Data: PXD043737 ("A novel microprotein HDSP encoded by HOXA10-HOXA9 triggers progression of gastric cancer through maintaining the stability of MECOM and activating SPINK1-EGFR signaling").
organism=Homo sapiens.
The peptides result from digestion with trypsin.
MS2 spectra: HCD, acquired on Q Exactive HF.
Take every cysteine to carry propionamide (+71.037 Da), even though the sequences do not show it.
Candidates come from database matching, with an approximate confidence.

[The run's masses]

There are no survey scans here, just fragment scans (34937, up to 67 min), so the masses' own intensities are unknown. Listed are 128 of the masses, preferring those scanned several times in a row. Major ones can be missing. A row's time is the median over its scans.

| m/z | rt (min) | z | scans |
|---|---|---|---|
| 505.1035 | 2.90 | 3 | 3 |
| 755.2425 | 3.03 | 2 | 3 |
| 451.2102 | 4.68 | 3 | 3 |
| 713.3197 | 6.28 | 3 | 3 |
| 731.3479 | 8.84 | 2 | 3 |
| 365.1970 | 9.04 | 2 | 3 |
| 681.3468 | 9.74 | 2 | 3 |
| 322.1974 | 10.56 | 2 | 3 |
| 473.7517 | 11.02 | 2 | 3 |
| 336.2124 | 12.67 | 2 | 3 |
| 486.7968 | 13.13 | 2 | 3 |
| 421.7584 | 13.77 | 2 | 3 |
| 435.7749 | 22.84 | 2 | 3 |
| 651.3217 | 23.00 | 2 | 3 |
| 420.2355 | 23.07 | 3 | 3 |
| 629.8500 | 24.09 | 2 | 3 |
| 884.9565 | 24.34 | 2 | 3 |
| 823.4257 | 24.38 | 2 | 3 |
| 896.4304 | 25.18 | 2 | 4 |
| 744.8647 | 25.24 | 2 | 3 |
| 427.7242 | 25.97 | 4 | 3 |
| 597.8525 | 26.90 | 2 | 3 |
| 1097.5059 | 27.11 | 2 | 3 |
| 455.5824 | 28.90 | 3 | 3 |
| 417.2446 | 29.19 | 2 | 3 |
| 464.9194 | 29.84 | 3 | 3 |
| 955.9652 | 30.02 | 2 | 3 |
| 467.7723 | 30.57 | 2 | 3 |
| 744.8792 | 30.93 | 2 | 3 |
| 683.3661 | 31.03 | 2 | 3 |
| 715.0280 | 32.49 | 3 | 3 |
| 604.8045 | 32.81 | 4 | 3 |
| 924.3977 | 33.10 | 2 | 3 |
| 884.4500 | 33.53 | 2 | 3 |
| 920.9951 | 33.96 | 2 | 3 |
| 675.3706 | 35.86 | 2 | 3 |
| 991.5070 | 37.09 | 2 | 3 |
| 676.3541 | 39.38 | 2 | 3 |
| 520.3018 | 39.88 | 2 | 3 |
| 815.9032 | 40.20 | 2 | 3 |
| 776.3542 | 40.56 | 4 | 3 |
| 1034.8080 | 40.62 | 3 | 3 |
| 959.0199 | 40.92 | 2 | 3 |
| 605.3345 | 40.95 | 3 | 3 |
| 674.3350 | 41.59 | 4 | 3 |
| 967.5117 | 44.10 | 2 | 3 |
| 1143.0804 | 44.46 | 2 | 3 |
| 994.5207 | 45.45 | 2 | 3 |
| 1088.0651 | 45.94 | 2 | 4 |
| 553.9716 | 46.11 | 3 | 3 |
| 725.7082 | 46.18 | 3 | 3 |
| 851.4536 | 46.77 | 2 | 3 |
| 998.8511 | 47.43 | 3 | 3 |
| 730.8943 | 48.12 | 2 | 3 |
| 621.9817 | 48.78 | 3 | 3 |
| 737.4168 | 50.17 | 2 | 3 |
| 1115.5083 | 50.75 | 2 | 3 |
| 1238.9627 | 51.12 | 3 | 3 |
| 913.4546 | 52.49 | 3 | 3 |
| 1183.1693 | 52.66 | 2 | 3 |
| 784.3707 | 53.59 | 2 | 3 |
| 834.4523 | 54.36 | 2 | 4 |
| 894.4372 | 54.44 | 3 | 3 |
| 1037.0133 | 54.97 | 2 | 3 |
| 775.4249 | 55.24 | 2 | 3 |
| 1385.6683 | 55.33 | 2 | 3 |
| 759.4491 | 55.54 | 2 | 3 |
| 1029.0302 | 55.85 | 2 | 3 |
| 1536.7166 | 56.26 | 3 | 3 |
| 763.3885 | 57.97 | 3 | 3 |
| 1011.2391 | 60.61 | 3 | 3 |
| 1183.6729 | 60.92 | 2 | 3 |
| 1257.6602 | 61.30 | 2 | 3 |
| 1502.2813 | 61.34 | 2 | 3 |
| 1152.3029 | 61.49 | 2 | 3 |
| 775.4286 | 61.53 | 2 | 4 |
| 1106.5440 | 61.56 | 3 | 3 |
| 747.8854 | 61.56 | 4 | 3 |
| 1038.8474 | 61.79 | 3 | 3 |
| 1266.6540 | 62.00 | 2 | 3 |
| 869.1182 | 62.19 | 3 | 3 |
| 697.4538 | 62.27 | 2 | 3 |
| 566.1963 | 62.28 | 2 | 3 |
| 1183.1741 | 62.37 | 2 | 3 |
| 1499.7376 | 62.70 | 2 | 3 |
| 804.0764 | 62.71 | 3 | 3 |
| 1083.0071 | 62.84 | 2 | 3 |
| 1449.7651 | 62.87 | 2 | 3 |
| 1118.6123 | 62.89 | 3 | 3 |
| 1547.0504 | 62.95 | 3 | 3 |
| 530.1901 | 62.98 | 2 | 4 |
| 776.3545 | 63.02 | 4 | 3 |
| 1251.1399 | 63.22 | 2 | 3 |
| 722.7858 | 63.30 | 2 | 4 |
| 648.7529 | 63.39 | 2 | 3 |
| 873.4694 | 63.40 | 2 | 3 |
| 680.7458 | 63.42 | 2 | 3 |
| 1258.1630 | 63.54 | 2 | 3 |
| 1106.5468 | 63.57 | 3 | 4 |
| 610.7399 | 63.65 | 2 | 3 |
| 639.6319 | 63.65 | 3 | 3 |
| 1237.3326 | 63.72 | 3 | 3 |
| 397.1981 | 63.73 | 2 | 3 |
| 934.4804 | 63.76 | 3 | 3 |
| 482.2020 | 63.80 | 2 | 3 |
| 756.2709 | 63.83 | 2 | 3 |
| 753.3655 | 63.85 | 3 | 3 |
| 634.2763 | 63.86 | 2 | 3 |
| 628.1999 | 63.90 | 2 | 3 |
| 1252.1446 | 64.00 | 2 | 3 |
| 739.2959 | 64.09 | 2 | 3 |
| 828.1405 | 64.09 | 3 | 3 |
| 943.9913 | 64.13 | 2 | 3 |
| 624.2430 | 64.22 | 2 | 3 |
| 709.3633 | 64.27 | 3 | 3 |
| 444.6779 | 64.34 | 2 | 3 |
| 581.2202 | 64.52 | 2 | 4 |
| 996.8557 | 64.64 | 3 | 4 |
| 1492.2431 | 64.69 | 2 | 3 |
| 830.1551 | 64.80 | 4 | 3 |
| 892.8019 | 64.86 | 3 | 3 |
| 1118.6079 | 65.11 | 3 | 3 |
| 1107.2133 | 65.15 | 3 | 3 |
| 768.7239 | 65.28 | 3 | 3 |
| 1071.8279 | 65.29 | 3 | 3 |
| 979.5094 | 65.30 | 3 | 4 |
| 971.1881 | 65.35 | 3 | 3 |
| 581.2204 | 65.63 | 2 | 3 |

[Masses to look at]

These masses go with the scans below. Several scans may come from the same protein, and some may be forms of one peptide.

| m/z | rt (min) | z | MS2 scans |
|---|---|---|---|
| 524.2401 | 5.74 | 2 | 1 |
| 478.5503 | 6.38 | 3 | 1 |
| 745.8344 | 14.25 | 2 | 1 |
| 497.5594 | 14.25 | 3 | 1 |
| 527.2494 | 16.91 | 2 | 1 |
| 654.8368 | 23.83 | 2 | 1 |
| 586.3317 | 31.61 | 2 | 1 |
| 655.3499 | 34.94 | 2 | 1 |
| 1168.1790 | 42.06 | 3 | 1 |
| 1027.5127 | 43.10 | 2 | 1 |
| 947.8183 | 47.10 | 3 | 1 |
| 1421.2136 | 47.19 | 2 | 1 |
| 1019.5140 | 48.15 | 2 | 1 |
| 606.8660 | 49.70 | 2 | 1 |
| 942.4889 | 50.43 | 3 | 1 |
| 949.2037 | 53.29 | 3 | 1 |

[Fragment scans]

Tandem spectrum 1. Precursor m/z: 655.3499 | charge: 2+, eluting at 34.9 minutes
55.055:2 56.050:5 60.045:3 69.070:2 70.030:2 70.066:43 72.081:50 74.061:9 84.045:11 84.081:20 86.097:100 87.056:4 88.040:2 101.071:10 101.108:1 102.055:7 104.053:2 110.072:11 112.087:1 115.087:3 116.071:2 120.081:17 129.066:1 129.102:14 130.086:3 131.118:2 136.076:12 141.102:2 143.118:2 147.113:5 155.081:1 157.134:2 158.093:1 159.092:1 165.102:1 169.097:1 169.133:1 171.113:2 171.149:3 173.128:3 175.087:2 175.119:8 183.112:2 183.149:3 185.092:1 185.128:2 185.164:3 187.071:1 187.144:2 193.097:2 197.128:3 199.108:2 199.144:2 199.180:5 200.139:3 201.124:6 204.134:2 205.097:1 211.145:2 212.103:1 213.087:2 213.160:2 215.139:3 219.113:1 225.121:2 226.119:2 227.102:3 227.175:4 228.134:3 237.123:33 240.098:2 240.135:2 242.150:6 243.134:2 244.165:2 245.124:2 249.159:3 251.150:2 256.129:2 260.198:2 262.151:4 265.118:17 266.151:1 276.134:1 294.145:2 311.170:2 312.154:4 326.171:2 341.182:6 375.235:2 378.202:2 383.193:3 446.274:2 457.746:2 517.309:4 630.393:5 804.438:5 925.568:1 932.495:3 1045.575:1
Peak annotations:
86.097 → immonium L/I
237.123 → a2
265.118 → b2
136.076 → immonium Y
84.045 → immonium Q-NH3
101.071 → immonium Q
74.061 → a1
175.119 → y1
804.438 → y7
630.393 → y6
517.309 → y5
262.151 → y2
932.495 → y8
60.045 → immonium S
446.274 → y4
245.124 → y2-NH3
457.746 → y8-H2O^2
375.235 → y3
378.202 → b3
112.087 → immonium R-NH3
158.093 → y1-NH3
1045.575 → y9
Putative IDs:
- TYIQCIAAISR (0.99)
Source protein: Cullin-associated NEDD8-dissociated protein 1 (CAND1, Q86VP6)

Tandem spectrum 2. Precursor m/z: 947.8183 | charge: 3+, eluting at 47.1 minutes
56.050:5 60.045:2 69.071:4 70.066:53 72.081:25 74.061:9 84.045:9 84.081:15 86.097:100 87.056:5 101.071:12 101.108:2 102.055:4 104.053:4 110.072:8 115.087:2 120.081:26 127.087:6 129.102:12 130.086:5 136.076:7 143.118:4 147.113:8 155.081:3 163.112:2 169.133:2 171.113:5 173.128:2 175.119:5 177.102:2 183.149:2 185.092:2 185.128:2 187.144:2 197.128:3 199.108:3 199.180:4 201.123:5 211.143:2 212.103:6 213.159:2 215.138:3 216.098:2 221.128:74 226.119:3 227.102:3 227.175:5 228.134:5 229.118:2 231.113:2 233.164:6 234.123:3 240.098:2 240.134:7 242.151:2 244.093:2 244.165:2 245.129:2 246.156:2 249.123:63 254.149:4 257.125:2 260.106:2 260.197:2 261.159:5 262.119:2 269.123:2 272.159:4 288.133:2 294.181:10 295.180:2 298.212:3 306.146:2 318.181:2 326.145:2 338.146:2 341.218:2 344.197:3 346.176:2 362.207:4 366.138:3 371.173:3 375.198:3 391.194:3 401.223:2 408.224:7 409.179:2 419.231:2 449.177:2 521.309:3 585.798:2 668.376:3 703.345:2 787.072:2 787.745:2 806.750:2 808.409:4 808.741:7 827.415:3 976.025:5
Peak annotations:
86.097 → immonium L/I
221.128 → a2
249.123 → b2
70.066 → immonium P
120.081 → immonium F
84.081 → immonium K-NH3
129.102 → y1-H2O
101.071 → immonium Q
294.181 → y2
74.061 → y1^2
84.045 → immonium E-H2O
147.113 → y1
136.076 → immonium Y
408.224 → y3
212.103 → int. GPG
127.087 → int. GP-CO
261.159 → y4^2
976.025 → y17^2
87.056 → immonium N
130.086 → y1-NH3
171.113 → int. IG
228.134 → int. LN
143.118 → int. IG-CO
102.055 → immonium E
362.207 → b3
104.053 → immonium M
155.081 → int. GP
391.194 → y3-NH3
827.415 → y23^3
668.376 → y5
234.123 → int. NF-CO
521.309 → y4
199.108 → int. PE-CO
227.102 → int. PE
344.197 → b3-H2O
262.119 → int. NF
419.231 → b4
269.123 → int. GPGG
401.223 → b4-H2O
326.145 → int. PGGN
101.108 → immonium K
318.181 → int. FIG
257.125 → int. AQG
231.113 → b2-H2O
Putative IDs:
- TFIGPGGNM[Oxidation]PGYLRPETAQGIFLNFK (0.90)
Source protein: Glycine--tRNA ligase (GARS1, P41250)

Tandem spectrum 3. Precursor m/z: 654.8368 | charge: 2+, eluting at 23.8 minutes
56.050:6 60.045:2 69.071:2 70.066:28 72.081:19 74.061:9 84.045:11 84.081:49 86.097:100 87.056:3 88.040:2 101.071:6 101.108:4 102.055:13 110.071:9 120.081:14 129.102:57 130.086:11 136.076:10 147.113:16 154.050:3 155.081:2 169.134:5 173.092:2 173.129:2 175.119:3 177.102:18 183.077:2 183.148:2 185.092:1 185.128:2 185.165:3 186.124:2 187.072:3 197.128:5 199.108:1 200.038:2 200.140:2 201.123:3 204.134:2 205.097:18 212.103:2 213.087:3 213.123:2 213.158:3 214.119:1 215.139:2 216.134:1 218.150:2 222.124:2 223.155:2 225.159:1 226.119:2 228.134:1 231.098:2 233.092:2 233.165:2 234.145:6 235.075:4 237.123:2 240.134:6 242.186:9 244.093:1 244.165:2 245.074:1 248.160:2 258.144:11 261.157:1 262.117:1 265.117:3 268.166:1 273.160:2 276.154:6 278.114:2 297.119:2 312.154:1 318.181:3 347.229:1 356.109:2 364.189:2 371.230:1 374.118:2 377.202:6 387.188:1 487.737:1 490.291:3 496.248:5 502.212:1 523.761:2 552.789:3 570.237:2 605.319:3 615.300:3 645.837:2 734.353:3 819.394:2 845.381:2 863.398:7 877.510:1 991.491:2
Peak annotations:
86.097 → immonium L/I
129.102 → y1-H2O
84.081 → immonium K-NH3
205.097 → b2
177.102 → a2
147.113 → y1
120.081 → immonium F
102.055 → immonium E
258.144 → y2-H2O
130.086 → y1-NH3
84.045 → immonium E-H2O
74.061 → immonium T
863.398 → y7
276.154 → y2
377.202 → y3
496.248 → y8^2
101.108 → immonium K
318.181 → b3
734.353 → y6
605.319 → y5
490.291 → y4
552.789 → y9^2
374.118 → int. EED
991.491 → y8
88.040 → immonium D
845.381 → y7-H2O
819.394 → b7
645.837 → prec-H2O^2
356.109 → int. EED-H2O
487.737 → y8-NH3^2
387.188 → int. KEE
502.212 → int. KEED
371.230 → int. LKE
Putative IDs:
- GFLKEEDLTEK (0.99)
Source protein: Cystathionine beta-synthase (CBS, P35520)

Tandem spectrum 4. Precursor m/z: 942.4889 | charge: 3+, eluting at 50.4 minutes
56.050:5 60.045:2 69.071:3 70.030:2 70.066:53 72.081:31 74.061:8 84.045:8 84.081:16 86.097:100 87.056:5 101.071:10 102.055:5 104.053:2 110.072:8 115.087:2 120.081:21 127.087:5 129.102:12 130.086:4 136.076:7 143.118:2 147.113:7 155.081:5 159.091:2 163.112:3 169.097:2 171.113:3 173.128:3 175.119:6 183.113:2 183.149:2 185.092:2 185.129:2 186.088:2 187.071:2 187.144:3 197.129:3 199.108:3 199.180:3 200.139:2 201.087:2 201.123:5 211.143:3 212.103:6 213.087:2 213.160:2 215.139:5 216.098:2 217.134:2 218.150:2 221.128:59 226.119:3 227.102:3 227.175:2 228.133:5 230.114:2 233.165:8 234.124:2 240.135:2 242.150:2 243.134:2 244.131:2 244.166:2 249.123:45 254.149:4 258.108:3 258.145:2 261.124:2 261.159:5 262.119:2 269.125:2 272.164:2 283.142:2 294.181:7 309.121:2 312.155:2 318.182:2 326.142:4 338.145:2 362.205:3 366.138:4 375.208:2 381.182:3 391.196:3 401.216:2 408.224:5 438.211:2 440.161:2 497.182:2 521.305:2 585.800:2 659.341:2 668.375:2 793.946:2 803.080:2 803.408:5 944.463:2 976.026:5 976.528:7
Against scan 2, the neutral mass is about 15.99 Da lighter. The peaks in common include that scan's y1, y1^2, y2, y3, y4, y4^2, y5 and y17^2.
Peak annotations:
86.097 → immonium L/I
221.128 → a2
70.066 → immonium P
249.123 → b2
120.081 → immonium F
84.081 → immonium K-NH3
129.102 → y1-H2O
101.071 → immonium Q
84.045 → immonium E-H2O
74.061 → y1^2
294.181 → y2
976.528 → y17^2 M+1
136.076 → immonium Y
147.113 → y1
212.103 → int. GPG
102.055 → immonium E
976.026 → y17^2
408.224 → y3
127.087 → int. GP-CO
87.056 → immonium N
155.081 → int. GP
261.159 → y4^2
228.133 → int. LN
130.086 → y1-NH3
391.196 → y3-NH3
199.108 → int. PE-CO
227.102 → int. PE
362.205 → b3
171.113 → int. IG
200.139 → int. LN-CO
521.305 → y4
143.118 → int. IG-CO
234.124 → int. NF-CO
668.375 → y5
262.119 → int. NF
104.053 → immonium M
401.216 → b4-H2O
269.125 → int. GPGG
186.088 → int. QG
318.182 → int. FIG
Putative IDs:
- TFIGPGGNMPGYLRPETAQGIFLNFK (0.90)
Source protein: Glycine--tRNA ligase (GARS1, P41250)

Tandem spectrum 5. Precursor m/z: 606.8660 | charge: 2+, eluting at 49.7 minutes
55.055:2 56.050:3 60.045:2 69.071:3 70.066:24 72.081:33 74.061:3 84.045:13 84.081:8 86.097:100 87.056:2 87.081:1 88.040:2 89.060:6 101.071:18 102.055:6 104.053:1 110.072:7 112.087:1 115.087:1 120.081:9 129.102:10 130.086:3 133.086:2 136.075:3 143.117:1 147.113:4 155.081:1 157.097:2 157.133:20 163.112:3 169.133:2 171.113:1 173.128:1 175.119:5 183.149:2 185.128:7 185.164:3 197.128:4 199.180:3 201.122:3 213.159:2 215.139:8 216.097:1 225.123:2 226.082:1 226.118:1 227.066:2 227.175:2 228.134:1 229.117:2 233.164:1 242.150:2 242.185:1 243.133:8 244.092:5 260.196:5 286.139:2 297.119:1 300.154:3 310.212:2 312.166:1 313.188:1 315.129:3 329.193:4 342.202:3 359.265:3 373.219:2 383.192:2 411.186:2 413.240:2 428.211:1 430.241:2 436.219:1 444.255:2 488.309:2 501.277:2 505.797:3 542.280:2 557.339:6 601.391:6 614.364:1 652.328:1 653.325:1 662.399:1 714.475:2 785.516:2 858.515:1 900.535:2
Peak annotations:
86.097 → immonium L/I
72.081 → immonium V
157.133 → a2
101.071 → immonium Q
84.045 → immonium E-H2O
129.102 → y1-H2O
84.081 → immonium K-NH3
243.133 → int. LE
215.139 → int. LE-CO
185.128 → b2
601.391 → y5
102.055 → immonium E
260.196 → y2
244.092 → int. QD
147.113 → y1
185.164 → int. VL-CO
359.265 → y3
342.202 → int. LEV
505.797 → y9-H2O^2
199.180 → int. IL-CO
315.129 → int. QDA
300.154 → int. DAI
201.122 → int. EV-CO
130.086 → y1-NH3
227.175 → int. IL
411.186 → b4-NH3
213.159 → int. VL
488.309 → y4
229.117 → int. EV
242.150 → int. IQ
225.123 → int. LE-H2O
413.240 → int. DAIL
714.475 → y6
900.535 → y8
88.040 → immonium D
785.516 → y7
428.211 → b4
313.188 → b3
216.097 → int. QD-CO
242.185 → y2-H2O
Putative IDs:
- AIQDAILEVLK (0.99)
Source protein: Dynein axonemal assembly factor 5 (DNAAF5, Q86Y56)

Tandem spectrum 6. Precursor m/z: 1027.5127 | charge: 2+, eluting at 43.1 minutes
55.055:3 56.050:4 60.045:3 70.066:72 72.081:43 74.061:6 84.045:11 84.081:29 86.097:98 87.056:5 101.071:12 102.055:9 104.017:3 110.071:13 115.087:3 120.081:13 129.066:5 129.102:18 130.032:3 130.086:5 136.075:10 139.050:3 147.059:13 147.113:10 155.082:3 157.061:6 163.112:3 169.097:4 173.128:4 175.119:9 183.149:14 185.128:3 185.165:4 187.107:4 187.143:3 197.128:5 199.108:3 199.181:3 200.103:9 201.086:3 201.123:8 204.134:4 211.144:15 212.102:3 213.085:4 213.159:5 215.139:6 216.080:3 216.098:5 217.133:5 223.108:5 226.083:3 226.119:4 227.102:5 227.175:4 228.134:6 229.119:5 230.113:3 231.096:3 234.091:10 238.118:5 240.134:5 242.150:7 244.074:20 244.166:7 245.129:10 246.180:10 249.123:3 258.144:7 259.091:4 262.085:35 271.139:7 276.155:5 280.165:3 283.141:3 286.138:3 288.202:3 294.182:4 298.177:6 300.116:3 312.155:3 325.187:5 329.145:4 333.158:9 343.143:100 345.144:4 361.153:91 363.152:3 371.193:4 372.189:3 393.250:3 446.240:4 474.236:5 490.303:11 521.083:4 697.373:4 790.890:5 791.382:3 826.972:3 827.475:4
Peak annotations:
343.143 → b3-H2O
86.097 → immonium L/I
361.153 → b3
70.066 → immonium P
72.081 → immonium V
262.085 → b2
84.081 → immonium K-NH3
244.074 → b2-H2O
129.102 → y1-H2O
211.144 → int. LP
183.149 → int. LP-CO
147.059 → a1
120.081 → immonium F
101.071 → immonium Q
84.045 → immonium E-H2O
490.303 → y4
245.129 → int. PF
147.113 → y1
234.091 → a2
246.180 → y2
102.055 → immonium E
333.158 → a3
201.123 → int. LS
298.177 → int. PLS
790.890 → y13^2
130.086 → y1-NH3
87.056 → immonium N
217.133 → int. PF-CO
216.098 → int. SQ
474.236 → b4
213.159 → int. VL
187.107 → int. SV
169.097 → int. SV-H2O
185.165 → int. VL-CO
173.128 → int. LS-CO
446.240 → a4
393.250 → y3
60.045 → immonium S
280.165 → int. PLS-H2O
Putative IDs:
- CSVLPLSQNQEFM[Oxidation]PFVK (0.90)
Source protein: Glycine--tRNA ligase (GARS1, P41250)

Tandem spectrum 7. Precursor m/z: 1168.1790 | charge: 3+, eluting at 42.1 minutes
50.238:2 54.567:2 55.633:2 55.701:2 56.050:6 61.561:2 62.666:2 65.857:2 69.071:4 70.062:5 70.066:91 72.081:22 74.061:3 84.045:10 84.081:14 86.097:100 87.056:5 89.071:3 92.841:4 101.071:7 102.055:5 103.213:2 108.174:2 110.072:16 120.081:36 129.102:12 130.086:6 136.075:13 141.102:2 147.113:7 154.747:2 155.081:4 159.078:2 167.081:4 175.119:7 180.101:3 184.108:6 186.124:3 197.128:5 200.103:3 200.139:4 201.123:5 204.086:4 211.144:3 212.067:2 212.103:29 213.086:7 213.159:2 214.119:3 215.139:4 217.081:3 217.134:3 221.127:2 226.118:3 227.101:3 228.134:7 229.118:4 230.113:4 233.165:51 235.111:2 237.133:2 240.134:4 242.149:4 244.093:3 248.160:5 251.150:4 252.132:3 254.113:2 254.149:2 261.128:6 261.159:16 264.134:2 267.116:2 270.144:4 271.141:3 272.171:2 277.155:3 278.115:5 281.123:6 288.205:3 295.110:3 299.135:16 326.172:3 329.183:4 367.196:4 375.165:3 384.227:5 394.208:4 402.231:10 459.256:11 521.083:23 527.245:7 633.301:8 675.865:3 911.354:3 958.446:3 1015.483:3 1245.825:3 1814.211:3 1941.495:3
Peak annotations:
86.097 → immonium L/I
70.066 → immonium P
233.165 → a2
120.081 → immonium F
212.103 → int. PN
261.159 → b2
110.072 → immonium H
299.135 → int. PNS
84.081 → immonium K-NH3
136.075 → immonium Y
129.102 → y1-H2O
459.256 → y5
84.045 → immonium E-H2O
402.231 → y4
633.301 → y6
228.134 → int. NI
213.086 → int. PD
527.245 → int. PNSLD
147.113 → y1
101.071 → immonium Q
130.086 → y1-NH3
281.123 → int. PNS-H2O
184.108 → int. PN-CO
261.128 → int. IM[Oxidation]
87.056 → immonium N
384.227 → y4-H2O
248.160 → y2
102.055 → immonium E
278.115 → int. YN
201.123 → int. SL
230.113 → int. QT
229.118 → int. LD
155.081 → int. GP
200.139 → int. NI-CO
74.061 → y1^2
295.110 → int. M[Oxidation]F
217.081 → int. TD
1015.483 → y10
244.093 → int. DQ
326.172 → int. PDI
267.116 → int. M[Oxidation]F-CO
221.127 → y5-H2O^2
159.078 → int. GT
Putative IDs:
- LFPNSLDQTDM[Oxidation]HGDSEYNIM[Oxidation]FGPDICGPGTK (0.90)
Source protein: Calreticulin (CALR, P27797)

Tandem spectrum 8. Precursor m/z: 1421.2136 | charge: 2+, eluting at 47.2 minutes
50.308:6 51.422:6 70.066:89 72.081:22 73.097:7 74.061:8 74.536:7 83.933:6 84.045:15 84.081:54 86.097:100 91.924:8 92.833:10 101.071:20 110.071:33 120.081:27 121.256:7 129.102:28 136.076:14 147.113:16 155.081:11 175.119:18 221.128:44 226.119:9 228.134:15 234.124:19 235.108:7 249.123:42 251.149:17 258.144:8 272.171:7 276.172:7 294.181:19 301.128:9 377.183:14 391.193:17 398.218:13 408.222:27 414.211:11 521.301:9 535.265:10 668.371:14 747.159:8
The same neutral mass as scan 2, at another charge and at about the same time. The peaks in common include scan 2's b2, y1, y2, y3, y4 and y5.
Peak annotations:
86.097 → immonium L/I
70.066 → immonium P
84.081 → immonium K-NH3
221.128 → a2
249.123 → b2
129.102 → y1-H2O
408.222 → y3
120.081 → immonium F
101.071 → immonium Q
294.181 → y2
391.193 → y3-NH3
147.113 → y1
84.045 → immonium E-H2O
228.134 → int. LN
668.371 → y5
136.076 → immonium Y
155.081 → int. GP
521.301 → y4
74.061 → a1
276.172 → y2-H2O
Putative IDs:
- TFIGPGGNM[Oxidation]PGYLRPETAQGIFLNFK (0.60)
- anything else (0.40)
Source protein: Glycine--tRNA ligase (GARS1, P41250), if the peptide is right

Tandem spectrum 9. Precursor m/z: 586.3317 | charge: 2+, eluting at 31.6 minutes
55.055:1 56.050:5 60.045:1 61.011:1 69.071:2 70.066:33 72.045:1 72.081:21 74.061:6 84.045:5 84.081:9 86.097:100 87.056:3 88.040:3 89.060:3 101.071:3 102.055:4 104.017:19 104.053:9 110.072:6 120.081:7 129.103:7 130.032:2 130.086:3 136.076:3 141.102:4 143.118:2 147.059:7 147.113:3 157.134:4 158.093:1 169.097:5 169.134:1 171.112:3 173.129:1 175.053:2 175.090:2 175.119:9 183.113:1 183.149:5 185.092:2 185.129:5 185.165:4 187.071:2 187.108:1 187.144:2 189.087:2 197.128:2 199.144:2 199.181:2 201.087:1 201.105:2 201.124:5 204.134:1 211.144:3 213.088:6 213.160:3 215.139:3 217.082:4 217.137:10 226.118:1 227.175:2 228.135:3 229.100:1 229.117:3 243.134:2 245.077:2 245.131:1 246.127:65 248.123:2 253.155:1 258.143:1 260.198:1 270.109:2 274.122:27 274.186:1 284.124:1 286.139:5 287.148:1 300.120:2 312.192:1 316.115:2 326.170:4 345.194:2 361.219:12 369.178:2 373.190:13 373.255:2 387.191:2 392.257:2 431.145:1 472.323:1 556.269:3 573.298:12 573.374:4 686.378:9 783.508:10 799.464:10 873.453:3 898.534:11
Peak annotations:
86.097 → immonium L/I
246.127 → a2
70.066 → immonium P
274.122 → b2
72.081 → immonium V
373.190 → b3
573.298 → y5
361.219 → y3
898.534 → y8
799.464 → y7
686.378 → y6
175.119 → y1
147.059 → a1
213.088 → int. PD
183.149 → int. LP-CO
169.097 → int. SV-H2O
185.165 → int. VI-CO
326.170 → int. LPD
213.160 → int. VI
556.269 → y5-NH3
211.144 → int. LP
88.040 → immonium D
199.181 → int. IL-CO
345.194 → a3
300.120 → int. PDS
185.092 → int. PD-CO
227.175 → int. IL
199.144 → int. VV
60.045 → immonium S
187.108 → int. SV
158.093 → y1-NH3
287.148 → y5^2
274.186 → y2
Putative IDs:
- CVVILPDSVR (0.99)
Source protein: Cystathionine beta-synthase (CBS, P35520)

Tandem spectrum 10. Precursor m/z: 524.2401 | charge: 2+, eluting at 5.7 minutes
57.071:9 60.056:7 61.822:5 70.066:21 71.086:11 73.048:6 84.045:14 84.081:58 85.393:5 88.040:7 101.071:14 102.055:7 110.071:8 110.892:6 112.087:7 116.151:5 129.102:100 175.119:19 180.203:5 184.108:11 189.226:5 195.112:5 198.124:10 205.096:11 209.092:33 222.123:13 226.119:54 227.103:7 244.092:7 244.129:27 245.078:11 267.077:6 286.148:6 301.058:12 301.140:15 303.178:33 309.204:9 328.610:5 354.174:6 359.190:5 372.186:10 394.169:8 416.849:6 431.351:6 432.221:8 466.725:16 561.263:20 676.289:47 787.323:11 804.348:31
Peak annotations:
84.081 → immonium K-NH3
226.119 → b2-H2O
676.289 → y5
303.178 → y2
804.348 → y6
244.129 → b2
561.263 → y4
175.119 → y1
466.725 → y7^2
101.071 → immonium Q
84.045 → immonium E-H2O
787.323 → y6-NH3
245.078 → int. DE
372.186 → b3
394.169 → y6-NH3^2
432.221 → y3
227.103 → b2-NH3
244.092 → int. QD
102.055 → immonium E
112.087 → immonium R-NH3
88.040 → a1
286.148 → y2-NH3
354.174 → b3-H2O
Putative IDs:
- DKQDEEQR (0.99)
Source protein: Calreticulin (CALR, P27797)

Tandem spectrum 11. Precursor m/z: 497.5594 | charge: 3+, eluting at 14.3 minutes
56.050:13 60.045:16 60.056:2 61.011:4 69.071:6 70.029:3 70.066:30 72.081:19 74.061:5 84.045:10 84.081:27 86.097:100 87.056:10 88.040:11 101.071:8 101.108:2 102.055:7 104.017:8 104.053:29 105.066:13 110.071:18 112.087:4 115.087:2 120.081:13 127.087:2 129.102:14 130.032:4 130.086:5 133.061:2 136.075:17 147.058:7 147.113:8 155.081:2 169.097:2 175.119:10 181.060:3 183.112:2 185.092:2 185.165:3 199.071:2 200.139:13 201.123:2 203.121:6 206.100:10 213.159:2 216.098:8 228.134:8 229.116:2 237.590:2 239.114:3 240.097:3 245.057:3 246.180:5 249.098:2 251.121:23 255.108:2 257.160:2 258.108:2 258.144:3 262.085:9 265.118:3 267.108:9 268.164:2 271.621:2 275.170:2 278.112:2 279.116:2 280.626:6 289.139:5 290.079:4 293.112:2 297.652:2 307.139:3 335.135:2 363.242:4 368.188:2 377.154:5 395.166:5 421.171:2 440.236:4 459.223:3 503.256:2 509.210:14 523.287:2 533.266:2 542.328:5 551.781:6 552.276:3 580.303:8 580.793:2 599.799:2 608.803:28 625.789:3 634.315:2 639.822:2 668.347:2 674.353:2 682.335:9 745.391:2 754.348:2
Peak annotations:
86.097 → immonium L/I
84.081 → immonium K-NH3
72.081 → immonium V
110.071 → immonium H
136.075 → immonium Y
129.102 → y1-H2O
509.210 → b4
88.040 → immonium D
87.056 → immonium N
84.045 → immonium E-H2O
267.108 → b2
101.071 → immonium Q
580.303 → y6
147.113 → y1
102.055 → immonium E
377.154 → b3-H2O
246.180 → y2
395.166 → b3
74.061 → y1^2
130.086 → y1-NH3
239.114 → a2
523.287 → y5
249.098 → b2-H2O
101.108 → immonium K
754.348 → y7
278.112 → int. GGY
255.108 → b4^2
335.135 → int. GGGY
Putative IDs:
- HEQNIDCGGGYVK (0.99)
Source protein: Calreticulin (CALR, P27797)

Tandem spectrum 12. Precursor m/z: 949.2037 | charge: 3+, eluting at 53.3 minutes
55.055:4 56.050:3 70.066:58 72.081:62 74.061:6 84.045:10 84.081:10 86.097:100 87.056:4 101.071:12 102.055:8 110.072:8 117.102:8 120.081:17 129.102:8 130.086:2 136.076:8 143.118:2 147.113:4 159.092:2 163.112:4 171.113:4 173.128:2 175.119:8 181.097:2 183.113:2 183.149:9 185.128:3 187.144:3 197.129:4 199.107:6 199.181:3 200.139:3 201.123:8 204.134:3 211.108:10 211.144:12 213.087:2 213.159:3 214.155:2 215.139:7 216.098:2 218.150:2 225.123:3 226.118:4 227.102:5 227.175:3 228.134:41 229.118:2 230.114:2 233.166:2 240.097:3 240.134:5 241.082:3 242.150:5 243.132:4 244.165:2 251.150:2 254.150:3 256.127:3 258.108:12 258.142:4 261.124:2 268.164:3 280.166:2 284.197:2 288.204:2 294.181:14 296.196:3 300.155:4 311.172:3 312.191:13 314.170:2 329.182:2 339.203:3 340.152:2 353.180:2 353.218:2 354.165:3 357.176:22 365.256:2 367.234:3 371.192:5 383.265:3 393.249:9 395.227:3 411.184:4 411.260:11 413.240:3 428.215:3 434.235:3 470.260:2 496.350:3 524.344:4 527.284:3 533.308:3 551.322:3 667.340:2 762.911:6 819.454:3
Peak annotations:
86.097 → immonium L/I
72.081 → immonium V
70.066 → immonium P
228.134 → b2
357.176 → b3
294.181 → int. PLT-H2O
312.191 → int. PLT
101.071 → immonium Q
211.144 → int. PL
258.108 → int. QE
411.260 → int. PLTV
84.045 → immonium E-H2O
211.108 → b2-NH3
183.149 → int. PL-CO
175.119 → y1
201.123 → int. LS
110.072 → immonium H
102.055 → immonium E
215.139 → int. LT
762.911 → y13^2
74.061 → immonium T
199.107 → int. PT
240.134 → int. GLS-H2O
371.192 → int. QEL
171.113 → int. LG
243.132 → int. EL
524.344 → int. PLTVL
197.129 → int. LT-H2O
258.142 → int. GLS
300.155 → int. ELG
187.144 → int. LT-CO
225.123 → int. EL-H2O
819.454 → y14^2
227.175 → int. IL
240.097 → int. QE-H2O
199.181 → int. IL-CO
527.284 → b5
256.127 → int. SAP
413.240 → int. ELGL
213.159 → int. VL
200.139 → a2
428.215 → int. QELG
183.113 → int. LS-H2O
181.097 → int. PT-H2O
288.204 → y2
470.260 → b4
284.197 → int. LGL
143.118 → int. LG-CO
340.152 → b3-NH3
173.128 → int. LS-CO
230.114 → int. QE-CO
353.180 → int. QEL-H2O
329.182 → a3
Putative IDs:
- VQELGLSAPLTVLPTITCGHTIEILR (0.90)
Source protein: Cystathionine beta-synthase (CBS, P35520)

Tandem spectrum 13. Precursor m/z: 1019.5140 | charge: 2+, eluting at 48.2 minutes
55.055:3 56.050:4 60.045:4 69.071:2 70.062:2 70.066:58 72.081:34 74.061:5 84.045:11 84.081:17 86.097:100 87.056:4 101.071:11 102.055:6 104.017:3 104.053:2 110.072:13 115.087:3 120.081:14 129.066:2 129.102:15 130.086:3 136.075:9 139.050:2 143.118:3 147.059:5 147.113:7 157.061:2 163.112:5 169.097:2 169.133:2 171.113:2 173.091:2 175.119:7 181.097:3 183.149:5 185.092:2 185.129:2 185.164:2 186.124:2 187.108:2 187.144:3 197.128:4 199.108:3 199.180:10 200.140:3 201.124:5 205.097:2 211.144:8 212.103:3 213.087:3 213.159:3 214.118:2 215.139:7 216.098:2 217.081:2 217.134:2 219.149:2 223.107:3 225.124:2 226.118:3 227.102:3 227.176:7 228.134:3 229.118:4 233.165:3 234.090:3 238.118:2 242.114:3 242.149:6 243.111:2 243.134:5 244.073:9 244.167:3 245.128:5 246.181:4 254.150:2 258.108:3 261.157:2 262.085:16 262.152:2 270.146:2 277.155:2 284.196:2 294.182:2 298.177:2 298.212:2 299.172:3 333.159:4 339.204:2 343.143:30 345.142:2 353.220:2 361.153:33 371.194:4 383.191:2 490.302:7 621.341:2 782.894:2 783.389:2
Compared with scan 6, this peptide measures about 16.00 Da lighter. Shared peaks include scan 6's b2, b3, y1, y2 and y4. Shifted by that mass, divided by the ion's charge: that scan's y13^2 to 782.894.
Peak annotations:
86.097 → immonium L/I
70.066 → immonium P
72.081 → immonium V
361.153 → b3
343.143 → b3-H2O
84.081 → immonium K-NH3
262.085 → b2
129.102 → y1-H2O
120.081 → immonium F
101.071 → immonium Q
84.045 → immonium E-H2O
244.073 → b2-H2O
211.144 → int. LP
147.113 → y1
490.302 → y4
102.055 → immonium E
201.124 → int. LS
183.149 → int. LP-CO
245.128 → int. PF
147.059 → a1
246.181 → y2
333.159 → a3
60.045 → immonium S
87.056 → immonium N
234.090 → a2
213.159 → int. VL
130.086 → y1-NH3
258.108 → int. QE
216.098 → int. SQ
217.134 → int. PF-CO
104.053 → immonium M
187.108 → int. SV
185.164 → int. VL-CO
169.097 → int. SV-H2O
298.177 → int. PLS
243.111 → int. QN
621.341 → y5
783.389 → y13^2 M+1
782.894 → y13^2
Putative IDs:
- CSVLPLSQNQEFMPFVK (0.90)
Source protein: Glycine--tRNA ligase (GARS1, P41250)

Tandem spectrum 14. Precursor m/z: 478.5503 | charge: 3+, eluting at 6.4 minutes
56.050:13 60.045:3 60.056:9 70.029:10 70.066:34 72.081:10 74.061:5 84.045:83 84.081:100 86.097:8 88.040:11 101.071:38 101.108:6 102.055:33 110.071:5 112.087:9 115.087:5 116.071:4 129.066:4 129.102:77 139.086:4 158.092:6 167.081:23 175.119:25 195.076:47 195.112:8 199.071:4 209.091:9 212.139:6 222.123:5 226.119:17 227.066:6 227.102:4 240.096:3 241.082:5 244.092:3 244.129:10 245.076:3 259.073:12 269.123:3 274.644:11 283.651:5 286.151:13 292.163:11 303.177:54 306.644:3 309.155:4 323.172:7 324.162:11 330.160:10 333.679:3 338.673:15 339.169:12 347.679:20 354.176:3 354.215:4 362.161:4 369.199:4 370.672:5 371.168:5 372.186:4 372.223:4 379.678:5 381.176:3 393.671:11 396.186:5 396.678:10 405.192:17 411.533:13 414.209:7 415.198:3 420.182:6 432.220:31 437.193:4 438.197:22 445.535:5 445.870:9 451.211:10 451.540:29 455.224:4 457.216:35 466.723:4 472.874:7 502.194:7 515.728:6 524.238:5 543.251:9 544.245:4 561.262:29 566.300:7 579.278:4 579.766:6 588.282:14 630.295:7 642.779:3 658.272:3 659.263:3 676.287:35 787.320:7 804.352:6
Compared with scan 10, this peptide measures about 386.16 Da heavier. Recurring here: that scan's y1, y2, y3, y4, y5, y6 and y7^2. Moved by the same mass: that scan's b2 to 630.295 (b5 here).
Peak annotations:
84.081 → immonium K-NH3
84.045 → a1
303.177 → y2
195.076 → b2-CH4SO
101.071 → immonium Q
676.287 → y5
457.216 → prec-CH4SO^3
102.055 → immonium E
432.220 → y3
561.262 → y4
175.119 → y1
438.197 → b4-CH4SO
588.282 → y9^2
286.151 → y2-NH3
259.073 → b2
393.671 → y6-H2O^2
88.040 → immonium D
543.251 → y4-H2O
112.087 → immonium R-NH3
472.874 → prec-NH3^3
323.172 → b3-CH4SO
414.209 → y3-H2O
630.295 → b5
502.194 → b4
787.320 → y6-NH3
515.728 → y8-NH3^2
101.108 → immonium K
804.352 → y6
158.092 → y1-NH3
579.766 → y9-NH3^2
370.672 → b6-H2O^2
379.678 → b6^2
524.238 → y8^2
371.168 → b6-NH3^2
466.723 → y7^2
437.193 → b7^2
372.223 → int. KDK
372.186 → int. DKQ
579.278 → y9-H2O^2
544.245 → y4-NH3
415.198 → y3-NH3
306.644 → b5-H2O^2
658.272 → y5-H2O
659.263 → y5-NH3
Putative IDs:
- [Gln->pyro-Glu]-QM[Oxidation]KDKQDEEQR (0.99)
Source protein: Calreticulin (CALR, P27797)

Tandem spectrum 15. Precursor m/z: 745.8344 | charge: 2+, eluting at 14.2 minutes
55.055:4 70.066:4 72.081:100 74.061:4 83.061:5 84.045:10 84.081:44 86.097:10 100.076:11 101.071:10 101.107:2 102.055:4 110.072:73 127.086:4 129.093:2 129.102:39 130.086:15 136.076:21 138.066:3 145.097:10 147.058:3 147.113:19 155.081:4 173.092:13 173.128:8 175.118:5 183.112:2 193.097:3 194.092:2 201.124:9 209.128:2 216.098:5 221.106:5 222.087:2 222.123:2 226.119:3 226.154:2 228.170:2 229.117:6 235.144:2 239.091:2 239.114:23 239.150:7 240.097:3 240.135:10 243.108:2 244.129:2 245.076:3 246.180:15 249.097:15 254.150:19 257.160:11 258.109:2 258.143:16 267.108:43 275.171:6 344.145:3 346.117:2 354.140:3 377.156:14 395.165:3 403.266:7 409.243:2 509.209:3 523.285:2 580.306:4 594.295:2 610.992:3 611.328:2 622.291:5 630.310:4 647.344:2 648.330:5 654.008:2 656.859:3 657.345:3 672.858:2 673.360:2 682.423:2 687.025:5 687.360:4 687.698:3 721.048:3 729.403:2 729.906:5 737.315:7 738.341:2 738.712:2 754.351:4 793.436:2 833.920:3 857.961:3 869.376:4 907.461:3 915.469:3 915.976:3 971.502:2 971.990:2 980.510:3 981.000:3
The same neutral mass as scan 11, in a different charge state and at about the same time. The peaks in common include scan 11's b2, b3, b4, y1, y2, y5, y6 and y7.
Peak annotations:
72.081 → immonium V
110.072 → immonium H
84.081 → immonium K-NH3
267.108 → b2
129.102 → y1-H2O
239.114 → a2
136.076 → immonium Y
147.113 → y1
246.180 → y2
130.086 → y1-NH3
249.097 → b2-H2O
377.156 → b3-H2O
101.071 → immonium Q
84.045 → immonium E-H2O
86.097 → immonium L/I
201.124 → int. ID-CO
737.315 → b6
229.117 → int. ID
622.291 → b5
102.055 → immonium E
580.306 → y6
754.351 → y7
869.376 → y8
395.165 → b3
240.097 → int. EQ-H2O
509.209 → b4
258.109 → int. EQ
101.107 → immonium K
409.243 → y3
594.295 → a5
228.170 → y2-H2O
346.117 → int. CGGG
243.108 → int. QN
523.285 → y5
Putative IDs:
- HEQNIDCGGGYVK (0.99)
Source protein: Calreticulin (CALR, P27797)

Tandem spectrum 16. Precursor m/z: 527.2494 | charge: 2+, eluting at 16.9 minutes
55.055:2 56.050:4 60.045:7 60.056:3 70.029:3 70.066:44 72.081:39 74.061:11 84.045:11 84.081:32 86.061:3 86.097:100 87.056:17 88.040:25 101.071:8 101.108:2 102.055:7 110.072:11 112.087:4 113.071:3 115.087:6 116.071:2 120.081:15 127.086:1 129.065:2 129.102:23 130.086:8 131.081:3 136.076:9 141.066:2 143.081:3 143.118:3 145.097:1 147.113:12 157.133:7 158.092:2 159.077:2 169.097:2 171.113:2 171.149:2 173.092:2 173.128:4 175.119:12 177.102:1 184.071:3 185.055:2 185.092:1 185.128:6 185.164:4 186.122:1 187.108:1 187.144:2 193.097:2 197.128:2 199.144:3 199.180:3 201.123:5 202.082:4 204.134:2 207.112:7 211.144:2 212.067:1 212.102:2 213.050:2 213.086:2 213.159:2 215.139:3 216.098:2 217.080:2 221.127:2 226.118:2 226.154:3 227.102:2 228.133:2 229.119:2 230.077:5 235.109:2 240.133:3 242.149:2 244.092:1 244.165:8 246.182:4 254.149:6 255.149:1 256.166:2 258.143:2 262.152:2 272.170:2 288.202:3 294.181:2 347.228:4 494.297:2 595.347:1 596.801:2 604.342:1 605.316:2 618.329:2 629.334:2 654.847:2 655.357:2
Peak annotations:
72.081 → immonium V
84.081 → immonium K-NH3
88.040 → immonium D
129.102 → y1-H2O
87.056 → a1
120.081 → immonium F
147.113 → y1
74.061 → immonium T
130.086 → y1-NH3
230.077 → b2
347.228 → y3
246.182 → y2
202.082 → a2
213.050 → b2-NH3
101.108 → immonium K
494.297 → y4
595.347 → y5
212.067 → b2-H2O
Putative IDs:
- NDNDTFTVK (0.85)
- anything else (0.15)
Source protein: Filamin-A (FLNA, P21333) (or a close relative)

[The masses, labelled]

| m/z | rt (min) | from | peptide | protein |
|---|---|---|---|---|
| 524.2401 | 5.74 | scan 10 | DKQDEEQR | CALR |
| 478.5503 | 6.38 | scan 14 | [Gln->pyro-Glu]-QM[Oxidation]KDKQDEEQR | CALR |
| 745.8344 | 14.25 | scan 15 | HEQNIDCGGGYVK | CALR |
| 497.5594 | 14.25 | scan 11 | HEQNIDCGGGYVK | CALR |
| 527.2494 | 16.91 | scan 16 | NDNDTFTVK | FLNA (or a close relative) |
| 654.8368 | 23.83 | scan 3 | GFLKEEDLTEK | CBS |
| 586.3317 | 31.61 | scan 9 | CVVILPDSVR | CBS |
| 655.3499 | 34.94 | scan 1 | TYIQCIAAISR | CAND1 |
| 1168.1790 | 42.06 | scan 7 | LFPNSLDQTDM[Oxidation]HGDSEYNIM[Oxidation]FGPDICGPGTK | CALR |
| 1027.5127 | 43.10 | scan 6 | CSVLPLSQNQEFM[Oxidation]PFVK | GARS1 |
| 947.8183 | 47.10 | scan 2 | TFIGPGGNM[Oxidation]PGYLRPETAQGIFLNFK | GARS1 |
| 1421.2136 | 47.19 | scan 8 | TFIGPGGNM[Oxidation]PGYLRPETAQGIFLNFK (uncertain) | GARS1, if the peptide is right |
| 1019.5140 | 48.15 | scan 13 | CSVLPLSQNQEFMPFVK | GARS1 |
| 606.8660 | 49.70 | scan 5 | AIQDAILEVLK | DNAAF5 |
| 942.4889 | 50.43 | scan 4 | TFIGPGGNMPGYLRPETAQGIFLNFK | GARS1 |
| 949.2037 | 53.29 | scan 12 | VQELGLSAPLTVLPTITCGHTIEILR | CBS |

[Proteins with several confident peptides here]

- Scans 2, 4, 6 and 13: 2 peptides of Glycine--tRNA ligase (GARS1, P41250). These scans cover residues 284-309 and 616-632 of its 739 residues. Scan 8 may belong here too.
- Scans 3, 9 and 12: 3 peptides of Cystathionine beta-synthase (CBS, P35520). These scans cover residues 370-379, 395-405 and 414-439 of its 551 residues.
- Scans 7, 10, 11, 14 and 15: 4 peptides of Calreticulin (CALR, P27797). These scans cover residues 99-142 and 356-366 of its 417 residues.